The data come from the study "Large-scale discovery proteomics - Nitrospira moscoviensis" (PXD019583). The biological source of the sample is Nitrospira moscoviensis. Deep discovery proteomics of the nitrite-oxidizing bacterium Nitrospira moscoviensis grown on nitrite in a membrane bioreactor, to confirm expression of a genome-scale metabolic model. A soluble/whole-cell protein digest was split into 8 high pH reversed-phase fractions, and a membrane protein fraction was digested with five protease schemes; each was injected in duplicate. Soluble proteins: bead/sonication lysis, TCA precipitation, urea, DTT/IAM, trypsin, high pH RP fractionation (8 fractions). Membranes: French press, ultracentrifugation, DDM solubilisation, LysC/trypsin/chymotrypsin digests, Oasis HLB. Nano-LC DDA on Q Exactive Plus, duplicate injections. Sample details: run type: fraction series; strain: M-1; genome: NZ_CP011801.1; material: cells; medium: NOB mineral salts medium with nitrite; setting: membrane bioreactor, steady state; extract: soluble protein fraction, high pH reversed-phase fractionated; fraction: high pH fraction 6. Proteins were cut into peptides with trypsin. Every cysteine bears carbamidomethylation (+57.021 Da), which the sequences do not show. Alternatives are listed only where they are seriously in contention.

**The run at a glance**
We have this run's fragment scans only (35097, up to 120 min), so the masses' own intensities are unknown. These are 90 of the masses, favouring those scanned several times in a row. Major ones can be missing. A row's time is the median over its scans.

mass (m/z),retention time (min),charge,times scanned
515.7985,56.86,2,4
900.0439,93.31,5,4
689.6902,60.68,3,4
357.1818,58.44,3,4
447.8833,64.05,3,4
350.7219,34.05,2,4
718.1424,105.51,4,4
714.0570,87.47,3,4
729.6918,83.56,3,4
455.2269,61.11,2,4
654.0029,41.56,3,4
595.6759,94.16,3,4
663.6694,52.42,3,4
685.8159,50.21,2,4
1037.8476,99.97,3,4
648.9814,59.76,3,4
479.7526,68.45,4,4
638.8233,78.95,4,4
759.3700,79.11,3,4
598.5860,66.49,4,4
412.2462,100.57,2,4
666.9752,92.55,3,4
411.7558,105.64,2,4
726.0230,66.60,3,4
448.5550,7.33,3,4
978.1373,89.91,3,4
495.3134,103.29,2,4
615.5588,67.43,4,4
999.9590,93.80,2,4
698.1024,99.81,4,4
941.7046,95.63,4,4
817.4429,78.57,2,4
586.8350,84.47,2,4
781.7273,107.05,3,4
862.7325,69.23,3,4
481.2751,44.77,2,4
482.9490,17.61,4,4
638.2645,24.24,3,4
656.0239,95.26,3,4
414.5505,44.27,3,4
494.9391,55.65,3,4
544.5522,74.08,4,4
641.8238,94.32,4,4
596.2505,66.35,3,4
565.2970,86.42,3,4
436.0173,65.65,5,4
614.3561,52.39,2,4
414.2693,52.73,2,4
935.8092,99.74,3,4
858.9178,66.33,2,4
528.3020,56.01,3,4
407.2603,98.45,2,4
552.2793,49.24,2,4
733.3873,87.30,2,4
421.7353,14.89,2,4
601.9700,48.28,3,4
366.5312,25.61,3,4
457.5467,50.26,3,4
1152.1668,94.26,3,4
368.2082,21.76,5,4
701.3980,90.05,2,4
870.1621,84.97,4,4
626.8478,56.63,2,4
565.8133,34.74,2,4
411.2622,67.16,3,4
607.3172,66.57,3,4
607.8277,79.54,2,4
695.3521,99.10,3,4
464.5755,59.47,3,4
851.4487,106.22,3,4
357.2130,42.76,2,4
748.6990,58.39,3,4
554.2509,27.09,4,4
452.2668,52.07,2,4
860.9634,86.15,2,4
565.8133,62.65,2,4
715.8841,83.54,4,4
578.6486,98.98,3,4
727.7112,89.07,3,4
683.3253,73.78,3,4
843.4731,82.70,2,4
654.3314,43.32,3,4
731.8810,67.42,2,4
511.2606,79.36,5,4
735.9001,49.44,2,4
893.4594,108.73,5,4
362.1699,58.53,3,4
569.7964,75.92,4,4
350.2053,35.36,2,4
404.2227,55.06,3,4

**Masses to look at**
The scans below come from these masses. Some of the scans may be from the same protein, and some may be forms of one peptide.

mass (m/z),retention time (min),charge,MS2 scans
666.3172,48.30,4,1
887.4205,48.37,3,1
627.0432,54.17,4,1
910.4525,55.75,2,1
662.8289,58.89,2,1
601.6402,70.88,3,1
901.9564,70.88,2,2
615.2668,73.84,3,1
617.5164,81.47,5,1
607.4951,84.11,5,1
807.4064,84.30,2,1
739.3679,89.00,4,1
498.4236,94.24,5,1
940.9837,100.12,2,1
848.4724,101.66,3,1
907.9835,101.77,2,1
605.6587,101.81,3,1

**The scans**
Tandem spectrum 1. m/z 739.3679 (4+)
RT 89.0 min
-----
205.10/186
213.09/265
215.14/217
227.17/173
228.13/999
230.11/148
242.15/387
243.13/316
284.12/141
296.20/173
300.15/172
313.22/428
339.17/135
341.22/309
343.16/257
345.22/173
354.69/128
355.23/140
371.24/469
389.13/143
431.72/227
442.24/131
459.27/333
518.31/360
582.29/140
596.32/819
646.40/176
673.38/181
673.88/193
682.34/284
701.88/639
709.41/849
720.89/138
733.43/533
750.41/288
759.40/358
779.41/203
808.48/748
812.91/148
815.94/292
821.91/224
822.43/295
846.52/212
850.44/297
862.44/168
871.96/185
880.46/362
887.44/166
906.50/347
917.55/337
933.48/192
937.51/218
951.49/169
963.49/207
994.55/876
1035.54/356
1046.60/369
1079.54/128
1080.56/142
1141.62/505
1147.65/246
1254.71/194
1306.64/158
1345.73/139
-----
Top candidate: APDLREPATQTMSDGELFWVIHNGIR picked at isotope +1
Confidence: 0.90
Source protein: Putative Cytochrome c (NITMOv2_0573, A0A0K2G829)
Annotation: 345.22 is y3+, 459.27 is y4+, 596.32 is y5+, 709.41 is y6+, 808.48 is y7+, 994.55 is y8+, 1141.62 is y9+, 1254.71 is y10+, 720.89 is y12++, 821.91 is y14++, 887.44 is y15++, 284.12 is b3+, 682.34 is b6+, 779.41 is b7+, 850.44 is b8+, 951.49 is b9+, 1079.54 is b10+, 442.24 is y4-NH3+, 812.91 is y14-H2O++, 933.48 is b9-H2O+, 582.29 is b11-NH3++, 300.15 is GEL internal, 389.13 is SDGE internal
Probably co-isolated: VGALLELDGPTTEALSKFPVR (3+, m/z 738.41): 228.13 is b3+, 341.22 is b4+, 371.24 is y3+, 518.31 is y4+, 646.40 is y5+, 733.43 is y6+, 846.52 is y7+, 917.55 is y8+, 1046.60 is y9+, 1147.65 is y10+

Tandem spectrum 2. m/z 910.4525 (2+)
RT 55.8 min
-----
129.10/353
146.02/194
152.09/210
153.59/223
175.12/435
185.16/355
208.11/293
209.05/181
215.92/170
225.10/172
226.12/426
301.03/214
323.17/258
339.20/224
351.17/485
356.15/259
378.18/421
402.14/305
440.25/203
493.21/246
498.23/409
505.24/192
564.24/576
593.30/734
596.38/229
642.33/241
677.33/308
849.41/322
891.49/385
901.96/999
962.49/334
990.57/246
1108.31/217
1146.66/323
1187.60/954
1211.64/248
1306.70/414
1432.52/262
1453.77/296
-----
Top candidate: IVSGAGM[Oxidation]PQLTAIADCAK picked at isotope +1
Confidence: 0.90
Source protein: Inosine-5'-monophosphate dehydrogenase (guaB, A0A0K2G9X3)
Annotation: 378.18 is y3+, 493.21 is y4+, 564.24 is y5+, 677.33 is y6+, 849.41 is y8+, 962.49 is y9+, 1187.60 is y11+, 129.10 is y1-H2O+, 339.20 is b4-H2O+, 185.16 is a2+

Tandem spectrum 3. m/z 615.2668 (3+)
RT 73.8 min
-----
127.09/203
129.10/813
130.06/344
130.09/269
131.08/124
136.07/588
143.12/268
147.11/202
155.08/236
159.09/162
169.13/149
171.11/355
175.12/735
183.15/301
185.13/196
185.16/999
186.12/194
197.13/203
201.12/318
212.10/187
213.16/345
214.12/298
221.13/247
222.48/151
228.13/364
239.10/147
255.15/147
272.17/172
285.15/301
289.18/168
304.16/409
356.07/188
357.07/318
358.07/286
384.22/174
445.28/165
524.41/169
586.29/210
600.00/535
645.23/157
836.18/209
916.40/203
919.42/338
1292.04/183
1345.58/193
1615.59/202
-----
Top candidate: not identified

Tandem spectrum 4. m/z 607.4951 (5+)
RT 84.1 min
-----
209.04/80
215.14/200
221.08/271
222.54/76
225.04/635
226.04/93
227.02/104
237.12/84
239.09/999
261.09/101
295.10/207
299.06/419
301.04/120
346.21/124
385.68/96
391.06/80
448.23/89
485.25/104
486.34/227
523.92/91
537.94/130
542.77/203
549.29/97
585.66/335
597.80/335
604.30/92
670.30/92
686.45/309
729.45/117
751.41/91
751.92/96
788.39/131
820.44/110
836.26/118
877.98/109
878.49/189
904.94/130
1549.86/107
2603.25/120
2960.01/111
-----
Top candidate: no confident match

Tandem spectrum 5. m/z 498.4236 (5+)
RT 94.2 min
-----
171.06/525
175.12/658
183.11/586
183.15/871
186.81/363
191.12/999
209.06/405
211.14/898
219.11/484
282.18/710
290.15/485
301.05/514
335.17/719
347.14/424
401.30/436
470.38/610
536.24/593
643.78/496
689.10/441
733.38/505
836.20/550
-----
Top candidate: no confident match

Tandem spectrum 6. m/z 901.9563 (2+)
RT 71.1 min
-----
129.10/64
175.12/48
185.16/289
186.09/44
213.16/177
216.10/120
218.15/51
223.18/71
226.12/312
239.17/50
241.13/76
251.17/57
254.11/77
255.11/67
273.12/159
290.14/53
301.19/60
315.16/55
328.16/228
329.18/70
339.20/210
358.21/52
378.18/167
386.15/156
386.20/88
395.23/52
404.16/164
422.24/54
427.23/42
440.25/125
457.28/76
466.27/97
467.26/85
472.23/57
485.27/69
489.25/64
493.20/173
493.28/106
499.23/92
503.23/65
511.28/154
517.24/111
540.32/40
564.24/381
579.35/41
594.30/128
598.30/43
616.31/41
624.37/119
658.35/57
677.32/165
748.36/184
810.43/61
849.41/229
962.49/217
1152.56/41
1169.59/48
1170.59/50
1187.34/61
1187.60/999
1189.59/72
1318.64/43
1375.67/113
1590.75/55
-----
Top candidate: IVSGAGMPQLTAIADCAK
Confidence: 0.99
Source protein: Inosine-5'-monophosphate dehydrogenase (guaB, A0A0K2G9X3)
Annotation: 218.15 is y2+, 378.18 is y3+, 493.20 is y4+, 564.24 is y5+, 677.32 is y6+, 748.36 is y7+, 849.41 is y8+, 962.49 is y9+, 1187.60 is y11+, 594.30 is y11++, 1318.64 is y12+, 1375.67 is y13+, 1590.75 is y16+, 213.16 is b2+, 485.27 is b6+, 616.31 is b7+, 129.10 is y1-H2O+, 1169.59 is y11-H2O+, 1170.59 is y11-NH3+, 339.20 is b4-H2O+, 467.26 is b6-H2O+, 598.30 is b7-H2O+, 185.16 is a2+, 457.28 is a6+, 186.09 is GAG internal, 216.10 is SGA internal, 226.12 is PQ internal, 273.12 is SGAG internal, 315.16 is VSGA internal, 440.25 is PQLT internal, 511.28 is PQLTA internal, 624.37 is PQLTAI internal

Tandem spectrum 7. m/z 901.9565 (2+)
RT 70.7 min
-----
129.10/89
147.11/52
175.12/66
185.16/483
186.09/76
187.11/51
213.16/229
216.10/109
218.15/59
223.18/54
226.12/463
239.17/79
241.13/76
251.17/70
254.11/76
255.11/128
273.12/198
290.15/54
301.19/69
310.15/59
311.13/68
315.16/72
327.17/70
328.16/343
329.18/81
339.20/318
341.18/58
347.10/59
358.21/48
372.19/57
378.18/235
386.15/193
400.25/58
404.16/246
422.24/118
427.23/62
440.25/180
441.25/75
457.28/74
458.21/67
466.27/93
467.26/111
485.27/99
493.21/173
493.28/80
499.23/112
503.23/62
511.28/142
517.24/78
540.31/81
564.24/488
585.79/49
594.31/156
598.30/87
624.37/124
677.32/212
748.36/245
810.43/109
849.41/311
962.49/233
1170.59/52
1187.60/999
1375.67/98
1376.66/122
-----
Same precursor as scan 6 and at about the same time. The peaks in common include that scan's y5+, y6+, y7+, y8+, y9+, y11+, y11++ and y13+.
Top candidate: IVSGAGMPQLTAIADCAK
Confidence: 0.99
Source protein: Inosine-5'-monophosphate dehydrogenase (guaB, A0A0K2G9X3)
Annotation: 147.11 is y1+, 218.15 is y2+, 378.18 is y3+, 493.21 is y4+, 564.24 is y5+, 677.32 is y6+, 748.36 is y7+, 849.41 is y8+, 962.49 is y9+, 1187.60 is y11+, 594.31 is y11++, 1375.67 is y13+, 213.16 is b2+, 485.27 is b6+, 129.10 is y1-H2O+, 1170.59 is y11-NH3+, 585.79 is y11-NH3++, 339.20 is b4-H2O+, 467.26 is b6-H2O+, 598.30 is b7-H2O+, 185.16 is a2+, 457.28 is a6+, 186.09 is GAG internal, 187.11 is VS internal, 216.10 is SGA internal, 226.12 is PQ internal, 273.12 is SGAG internal, 315.16 is VSGA internal, 347.10 is ADC internal, 440.25 is PQLT internal, 511.28 is PQLTA internal, 624.37 is PQLTAI internal, 1376.66 is y13+ isotope

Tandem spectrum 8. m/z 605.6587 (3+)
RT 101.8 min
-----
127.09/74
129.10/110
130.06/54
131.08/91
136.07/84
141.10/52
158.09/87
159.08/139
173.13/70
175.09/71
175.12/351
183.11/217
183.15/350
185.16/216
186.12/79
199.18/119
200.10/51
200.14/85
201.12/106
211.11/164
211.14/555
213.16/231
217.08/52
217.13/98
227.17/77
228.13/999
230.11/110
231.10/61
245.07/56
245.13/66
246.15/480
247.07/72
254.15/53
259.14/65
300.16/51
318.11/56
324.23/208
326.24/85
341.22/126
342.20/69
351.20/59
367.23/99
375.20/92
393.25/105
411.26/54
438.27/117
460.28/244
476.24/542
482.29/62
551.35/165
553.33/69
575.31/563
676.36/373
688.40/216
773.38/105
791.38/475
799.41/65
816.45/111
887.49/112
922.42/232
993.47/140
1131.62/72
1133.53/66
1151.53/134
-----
Top candidate: INIPLISAAMDTVTEAR
Confidence: 0.99
Source protein: Inosine-5'-monophosphate dehydrogenase (guaB, A0A0K2G9X3)
Annotation: 175.12 is y1+, 246.15 is y2+, 375.20 is y3+, 476.24 is y4+, 575.31 is y5+, 676.36 is y6+, 791.38 is y7+, 922.42 is y8+, 993.47 is y9+, 1151.53 is y11+, 228.13 is b2+, 341.22 is b3+, 438.27 is b4+, 551.35 is b5+, 158.09 is y1-NH3+, 230.11 is y4-NH3++, 773.38 is y7-H2O+, 211.11 is b2-NH3+, 200.14 is a2+, 131.08 is SA-CO internal, 159.08 is SA internal, 173.13 is IS-CO internal, 183.11 is IS-H2O internal, 183.15 is IP-CO internal, 199.18 is LI-CO internal, 201.12 is IS internal, 211.14 is IP internal, 217.08 is DT internal, 227.17 is LI internal, 231.10 is TE internal, 247.07 is MD internal, 318.11 is AMD internal, 324.23 is IPL internal, 411.26 is PLIS internal, 482.29 is PLISA internal, 553.33 is PLISAA internal
Probably co-isolated: VLLLDEPFAQIDALTR (3+, m/z 605.34): 213.16 is b2+, 326.24 is b3+, 460.28 is y4+, 688.40 is y6+, 816.45 is y7+, 887.49 is y8+

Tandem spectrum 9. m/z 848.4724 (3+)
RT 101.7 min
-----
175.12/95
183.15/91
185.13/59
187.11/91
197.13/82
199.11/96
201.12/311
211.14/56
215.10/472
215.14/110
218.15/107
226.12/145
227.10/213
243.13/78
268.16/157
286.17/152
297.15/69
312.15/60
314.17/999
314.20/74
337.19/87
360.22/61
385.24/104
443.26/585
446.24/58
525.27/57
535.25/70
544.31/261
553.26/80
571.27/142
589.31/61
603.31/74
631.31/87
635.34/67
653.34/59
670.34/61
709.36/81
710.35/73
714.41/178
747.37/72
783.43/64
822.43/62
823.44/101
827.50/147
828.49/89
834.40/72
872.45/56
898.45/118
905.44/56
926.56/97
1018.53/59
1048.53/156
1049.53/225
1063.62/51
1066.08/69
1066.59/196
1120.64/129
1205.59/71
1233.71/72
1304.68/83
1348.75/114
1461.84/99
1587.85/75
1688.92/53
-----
Top candidate: VDVVPGLSTDVIDLGHVIGITPQAK
Confidence: 0.99
Source protein: LPS-assembly protein LptD (NITMOv2_1443, A0A0K2GA99)
Annotation: 218.15 is y2+, 443.26 is y4+, 544.31 is y5+, 714.41 is y7+, 827.50 is y8+, 926.56 is y9+, 1063.62 is y10+, 1120.64 is y11+, 1348.75 is y13+, 1461.84 is y14+, 1066.08 is y21++, 215.10 is b2+, 314.17 is b3+, 201.12 is y2-NH3+, 187.11 is a2+, 286.17 is a3+, 197.13 is VP internal, 199.11 is TP internal, 215.14 is IT internal, 226.12 is PQ internal, 268.16 is PGL internal, 297.15 is PQA internal, 385.24 is IGIT internal, 571.27 is PGLSTD internal

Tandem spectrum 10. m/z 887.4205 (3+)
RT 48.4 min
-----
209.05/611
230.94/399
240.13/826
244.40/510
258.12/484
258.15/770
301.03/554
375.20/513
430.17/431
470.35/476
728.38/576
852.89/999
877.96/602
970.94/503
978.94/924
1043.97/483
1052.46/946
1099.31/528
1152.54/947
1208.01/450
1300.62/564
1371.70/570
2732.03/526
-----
Top candidate: GVTVTVFHDTNPGNHGPSDSFYRR
Confidence: 0.90
Source protein: Uncharacterized protein (NITMOv2_2068, A0A0K2GC11)
Annotation: 728.38 is y5+, 852.89 is y15++, 978.94 is y17++, 1052.46 is y18++, 1152.54 is y20++, 258.15 is b3+, 1043.97 is y18-NH3++, 240.13 is b3-H2O+

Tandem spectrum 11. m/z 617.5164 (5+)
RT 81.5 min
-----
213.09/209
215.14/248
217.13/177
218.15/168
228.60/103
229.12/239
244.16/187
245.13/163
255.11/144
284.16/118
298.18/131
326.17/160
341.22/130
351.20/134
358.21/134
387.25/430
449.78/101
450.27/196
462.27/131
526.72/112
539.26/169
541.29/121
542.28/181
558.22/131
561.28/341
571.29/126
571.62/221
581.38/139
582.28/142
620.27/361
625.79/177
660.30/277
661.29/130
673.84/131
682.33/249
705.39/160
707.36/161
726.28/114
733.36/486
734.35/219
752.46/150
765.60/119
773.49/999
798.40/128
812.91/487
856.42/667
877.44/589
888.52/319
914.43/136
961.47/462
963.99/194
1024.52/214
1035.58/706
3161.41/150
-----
Top candidate: KSESGMILDPVTISPDETIRDAHQLMAK picked at isotope +1
Confidence: 0.90
Source protein: Inosine-5'-monophosphate dehydrogenase (guaB, A0A0K2G9X3)
Annotation: 218.15 is y2+, 462.27 is y4+, 812.91 is y14++, 542.28 is y14+++, 856.42 is y15++, 571.29 is y15+++, 620.27 is b6+, 733.36 is b7+, 961.47 is b9+, 298.18 is PVT internal, 326.17 is LDP internal

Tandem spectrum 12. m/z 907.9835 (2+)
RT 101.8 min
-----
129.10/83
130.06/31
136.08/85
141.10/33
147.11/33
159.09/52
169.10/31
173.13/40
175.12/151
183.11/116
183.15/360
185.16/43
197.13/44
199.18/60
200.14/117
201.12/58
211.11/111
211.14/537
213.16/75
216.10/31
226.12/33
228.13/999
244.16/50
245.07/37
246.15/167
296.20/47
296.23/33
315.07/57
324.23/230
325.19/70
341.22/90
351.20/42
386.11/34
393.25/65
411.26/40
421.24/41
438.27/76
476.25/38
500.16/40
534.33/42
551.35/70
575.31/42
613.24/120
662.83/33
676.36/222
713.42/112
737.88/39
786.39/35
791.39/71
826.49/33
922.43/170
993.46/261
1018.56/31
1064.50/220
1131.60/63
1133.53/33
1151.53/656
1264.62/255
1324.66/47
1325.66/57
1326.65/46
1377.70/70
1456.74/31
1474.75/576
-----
The same neutral mass as scan 8, in a different charge state and at about the same time. Shared peaks include scan 8's y2+, y4+, y5+, y6+, y7+, y8+, y9+ and y11+.
Top candidate: INIPLISAAMDTVTEAR
Confidence: 0.99
Source protein: Inosine-5'-monophosphate dehydrogenase (guaB, A0A0K2G9X3)
Annotation: 175.12 is y1+, 246.15 is y2+, 476.25 is y4+, 575.31 is y5+, 676.36 is y6+, 791.39 is y7+, 922.43 is y8+, 993.46 is y9+, 1064.50 is y10+, 1151.53 is y11+, 1264.62 is y12+, 1377.70 is y13+, 1474.75 is y14+, 737.88 is y14++, 228.13 is b2+, 341.22 is b3+, 438.27 is b4+, 551.35 is b5+, 1133.53 is y11-H2O+, 1456.74 is y14-H2O+, 211.11 is b2-NH3+, 421.24 is b4-NH3+, 534.33 is b5-NH3+, 200.14 is a2+, 173.13 is IS-CO internal, 183.11 is IS-H2O internal, 183.15 is IP-CO internal, 201.12 is IS internal, 211.14 is IP internal, 324.23 is IPL internal, 325.19 is NIP internal, 411.26 is PLIS internal

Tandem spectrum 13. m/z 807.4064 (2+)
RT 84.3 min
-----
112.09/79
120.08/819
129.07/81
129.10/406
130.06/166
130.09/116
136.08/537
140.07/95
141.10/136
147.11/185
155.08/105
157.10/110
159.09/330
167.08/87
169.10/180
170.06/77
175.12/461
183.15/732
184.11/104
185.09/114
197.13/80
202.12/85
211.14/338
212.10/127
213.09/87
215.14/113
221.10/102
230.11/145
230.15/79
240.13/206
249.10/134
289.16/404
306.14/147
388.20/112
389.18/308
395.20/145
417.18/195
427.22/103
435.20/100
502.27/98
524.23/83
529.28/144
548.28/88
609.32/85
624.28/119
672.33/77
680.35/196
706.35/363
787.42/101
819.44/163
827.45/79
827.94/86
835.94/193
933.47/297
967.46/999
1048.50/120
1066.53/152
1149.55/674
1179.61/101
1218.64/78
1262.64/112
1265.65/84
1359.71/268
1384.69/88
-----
Top candidate: QTGFLVPFVGYDNR picked at isotope +1
Confidence: 0.99
Source protein: LPS-assembly protein LptD (NITMOv2_1443, A0A0K2GA99)
Annotation: 175.12 is y1+, 289.16 is y2+, 624.28 is y5+, 967.46 is y8+, 1066.53 is y9+, 1179.61 is y10+, 230.11 is b2+, 212.10 is b2-H2O+, 213.09 is b2-NH3+, 417.18 is b4-NH3+, 529.28 is b5-H2O+, 202.12 is a2+, 306.14 is TGF internal, 112.09 is immonium R-NH3, 120.08 is immonium F, 136.08 is immonium Y

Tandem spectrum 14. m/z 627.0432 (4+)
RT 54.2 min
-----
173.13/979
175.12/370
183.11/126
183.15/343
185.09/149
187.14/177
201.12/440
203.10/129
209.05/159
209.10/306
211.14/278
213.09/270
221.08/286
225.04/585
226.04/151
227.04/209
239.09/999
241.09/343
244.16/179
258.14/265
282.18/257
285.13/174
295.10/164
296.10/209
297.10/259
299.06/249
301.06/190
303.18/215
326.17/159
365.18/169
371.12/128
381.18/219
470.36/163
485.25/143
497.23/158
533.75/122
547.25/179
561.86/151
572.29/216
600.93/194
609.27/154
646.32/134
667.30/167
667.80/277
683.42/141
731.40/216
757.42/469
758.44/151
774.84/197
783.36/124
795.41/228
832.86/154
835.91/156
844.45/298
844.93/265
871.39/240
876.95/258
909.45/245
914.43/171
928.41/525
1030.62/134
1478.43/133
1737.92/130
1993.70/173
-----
Top candidate: GVTVTVFHDTNPGNHGPSDSFYR picked at isotope +1
Confidence: 0.98
Source protein: Uncharacterized protein (NITMOv2_2068, A0A0K2GC11)
Annotation: 175.12 is y1+, 485.25 is y3+, 572.29 is y4+, 871.39 is y7+, 928.41 is y8+, 667.30 is y12++, 774.84 is y14++, 600.93 is y16+++, 783.36 is y21+++, 258.14 is b3+, 909.45 is b18++, 667.80 is y12++ isotope

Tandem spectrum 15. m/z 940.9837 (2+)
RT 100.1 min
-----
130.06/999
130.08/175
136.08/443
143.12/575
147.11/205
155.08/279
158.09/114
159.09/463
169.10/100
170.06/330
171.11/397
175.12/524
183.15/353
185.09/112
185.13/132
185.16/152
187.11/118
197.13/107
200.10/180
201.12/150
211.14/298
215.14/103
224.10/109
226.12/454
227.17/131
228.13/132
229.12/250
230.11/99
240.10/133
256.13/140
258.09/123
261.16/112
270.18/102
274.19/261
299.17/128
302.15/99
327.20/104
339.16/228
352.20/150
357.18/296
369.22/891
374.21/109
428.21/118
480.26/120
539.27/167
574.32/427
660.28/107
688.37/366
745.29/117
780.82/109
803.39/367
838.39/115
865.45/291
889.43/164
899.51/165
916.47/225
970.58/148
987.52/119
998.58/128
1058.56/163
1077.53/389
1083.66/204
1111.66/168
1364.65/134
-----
Top candidate: unknown

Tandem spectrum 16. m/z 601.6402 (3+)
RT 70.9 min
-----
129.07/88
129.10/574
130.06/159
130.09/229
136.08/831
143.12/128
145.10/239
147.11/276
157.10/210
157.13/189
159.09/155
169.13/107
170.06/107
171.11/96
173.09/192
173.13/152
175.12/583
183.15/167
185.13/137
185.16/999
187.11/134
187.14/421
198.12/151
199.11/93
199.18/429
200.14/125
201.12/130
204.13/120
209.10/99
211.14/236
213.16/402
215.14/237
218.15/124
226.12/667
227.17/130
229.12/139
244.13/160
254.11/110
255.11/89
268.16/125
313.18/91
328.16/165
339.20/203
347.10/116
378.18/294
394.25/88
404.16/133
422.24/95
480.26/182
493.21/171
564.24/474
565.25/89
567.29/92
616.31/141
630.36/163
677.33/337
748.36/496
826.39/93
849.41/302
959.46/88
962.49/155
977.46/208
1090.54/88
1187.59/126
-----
Same neutral mass as scan 7, at another charge and at about the same time. Shared peaks include that scan's y3+, y4+, y5+, y6+, y7+, y8+, y9+ and y11+.
Top candidate: IVSGAGMPQLTAIADCAK
Confidence: 0.99
Source protein: Inosine-5'-monophosphate dehydrogenase (guaB, A0A0K2G9X3)
Annotation: 147.11 is y1+, 218.15 is y2+, 378.18 is y3+, 493.21 is y4+, 564.24 is y5+, 677.33 is y6+, 748.36 is y7+, 849.41 is y8+, 962.49 is y9+, 1090.54 is y10+, 1187.59 is y11+, 213.16 is b2+, 616.31 is b7+, 129.10 is y1-H2O+, 130.09 is y1-NH3+, 200.14 is y2-H2O+, 201.12 is y2-NH3+, 339.20 is b4-H2O+, 185.16 is a2+, 226.12 is VSG-H2O internal, 244.13 is VSG internal, 347.10 is ADC internal

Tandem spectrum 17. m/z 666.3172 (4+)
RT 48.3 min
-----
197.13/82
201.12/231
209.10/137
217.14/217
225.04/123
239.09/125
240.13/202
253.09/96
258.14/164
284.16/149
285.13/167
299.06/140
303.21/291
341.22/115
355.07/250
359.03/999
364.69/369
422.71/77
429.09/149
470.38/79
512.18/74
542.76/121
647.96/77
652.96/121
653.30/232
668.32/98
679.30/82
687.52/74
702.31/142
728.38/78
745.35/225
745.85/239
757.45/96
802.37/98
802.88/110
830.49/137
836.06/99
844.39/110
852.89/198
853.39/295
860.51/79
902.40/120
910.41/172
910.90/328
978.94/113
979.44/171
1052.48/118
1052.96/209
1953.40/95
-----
Top candidate: GVTVTVFHDTNPGNHGPSDSFYRR picked at isotope +2
Confidence: 0.90
Source protein: Uncharacterized protein (NITMOv2_2068, A0A0K2GC11)
Annotation: 728.38 is y5+, 364.69 is y5++, 542.76 is y9++, 668.32 is y11++, 745.35 is y13++, 802.37 is y14++, 852.89 is y15++, 910.41 is y16++, 978.94 is y17++, 652.96 is y17+++, 1052.48 is y18++, 258.14 is b3+, 844.39 is y15-NH3++, 240.13 is b3-H2O+, 653.30 is y17+++ isotope, 745.85 is y13++ isotope, 802.88 is y14++ isotope, 853.39 is y15++ isotope, 910.90 is y16++ isotope, 979.44 is y17++ isotope

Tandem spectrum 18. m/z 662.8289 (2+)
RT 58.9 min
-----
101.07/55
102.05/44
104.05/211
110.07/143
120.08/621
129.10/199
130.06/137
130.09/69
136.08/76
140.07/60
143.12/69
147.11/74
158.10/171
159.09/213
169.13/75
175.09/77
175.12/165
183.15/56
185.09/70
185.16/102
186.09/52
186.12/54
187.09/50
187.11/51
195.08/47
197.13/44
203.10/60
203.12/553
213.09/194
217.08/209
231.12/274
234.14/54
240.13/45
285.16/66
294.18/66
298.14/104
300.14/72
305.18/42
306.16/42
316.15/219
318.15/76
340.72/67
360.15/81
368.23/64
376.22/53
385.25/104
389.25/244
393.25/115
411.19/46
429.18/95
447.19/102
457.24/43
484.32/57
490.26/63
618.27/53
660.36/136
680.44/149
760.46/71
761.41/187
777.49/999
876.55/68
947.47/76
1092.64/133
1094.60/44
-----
Top candidate: ETFWTGINAASK
Confidence: 0.99
Source protein: LPS-assembly protein LptD (NITMOv2_1443, A0A0K2GA99)
Annotation: 147.11 is y1+, 234.14 is y2+, 305.18 is y3+, 376.22 is y4+, 490.26 is y5+, 660.36 is y7+, 761.41 is y8+, 947.47 is y9+, 129.10 is y1-H2O+, 130.09 is y1-NH3+, 213.09 is b2-H2O+, 360.15 is b3-H2O+, 102.05 is a1+, 203.10 is a2+, 120.08 is immonium F, 159.09 is immonium W
Probably co-isolated: MVSEVPPVVPLR (2+, m/z 661.88): 175.12 is y1+, 231.12 is b2+, 318.15 is b3+, 385.25 is y3+, 447.19 is b4+, 484.32 is y4+, 680.44 is y6+, 777.49 is y7+, 876.55 is y8+

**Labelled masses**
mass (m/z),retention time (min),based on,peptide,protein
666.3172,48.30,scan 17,GVTVTVFHDTNPGNHGPSDSFYRR picked at isotope +2,Uncharacterized protein (A0A0K2GC11)
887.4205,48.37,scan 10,GVTVTVFHDTNPGNHGPSDSFYRR,Uncharacterized protein (A0A0K2GC11)
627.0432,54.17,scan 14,GVTVTVFHDTNPGNHGPSDSFYR picked at isotope +1,Uncharacterized protein (A0A0K2GC11)
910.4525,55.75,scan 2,IVSGAGM[Oxidation]PQLTAIADCAK picked at isotope +1,guaB
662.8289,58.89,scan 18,ETFWTGINAASK,LPS-assembly protein LptD (A0A0K2GA99)
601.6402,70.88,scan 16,IVSGAGMPQLTAIADCAK,guaB
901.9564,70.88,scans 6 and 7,IVSGAGMPQLTAIADCAK,guaB
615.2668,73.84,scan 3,no label,-
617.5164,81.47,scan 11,KSESGMILDPVTISPDETIRDAHQLMAK picked at isotope +1,guaB
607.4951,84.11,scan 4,no label,-
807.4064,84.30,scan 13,QTGFLVPFVGYDNR picked at isotope +1,LPS-assembly protein LptD (A0A0K2GA99)
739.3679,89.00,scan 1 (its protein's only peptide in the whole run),APDLREPATQTMSDGELFWVIHNGIR picked at isotope +1,Putative Cytochrome c (A0A0K2G829) (rests on one peptide)
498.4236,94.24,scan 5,no label,-
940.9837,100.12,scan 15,no label,-
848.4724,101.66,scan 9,VDVVPGLSTDVIDLGHVIGITPQAK,LPS-assembly protein LptD (A0A0K2GA99)
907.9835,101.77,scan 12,INIPLISAAMDTVTEAR,guaB
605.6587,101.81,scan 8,INIPLISAAMDTVTEAR,guaB

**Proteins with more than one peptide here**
- Scans 2, 6, 7, 8, 11, 12 and 16: 3 peptides of Inosine-5'-monophosphate dehydrogenase (guaB, A0A0K2G9X3). These scans cover residues 41-57, 89-116 and 308-325 of its 488 residues.
- Scans 9, 13 and 18: 3 peptides of LPS-assembly protein LptD (NITMOv2_1443, A0A0K2GA99). These scans cover residues 210-223, 419-443 and 462-473 of its 813 residues.
- Scans 10, 14 and 17: 2 peptides of Uncharacterized protein (NITMOv2_2068, A0A0K2GC11). These scans cover residues 84-107 of its 297 residues.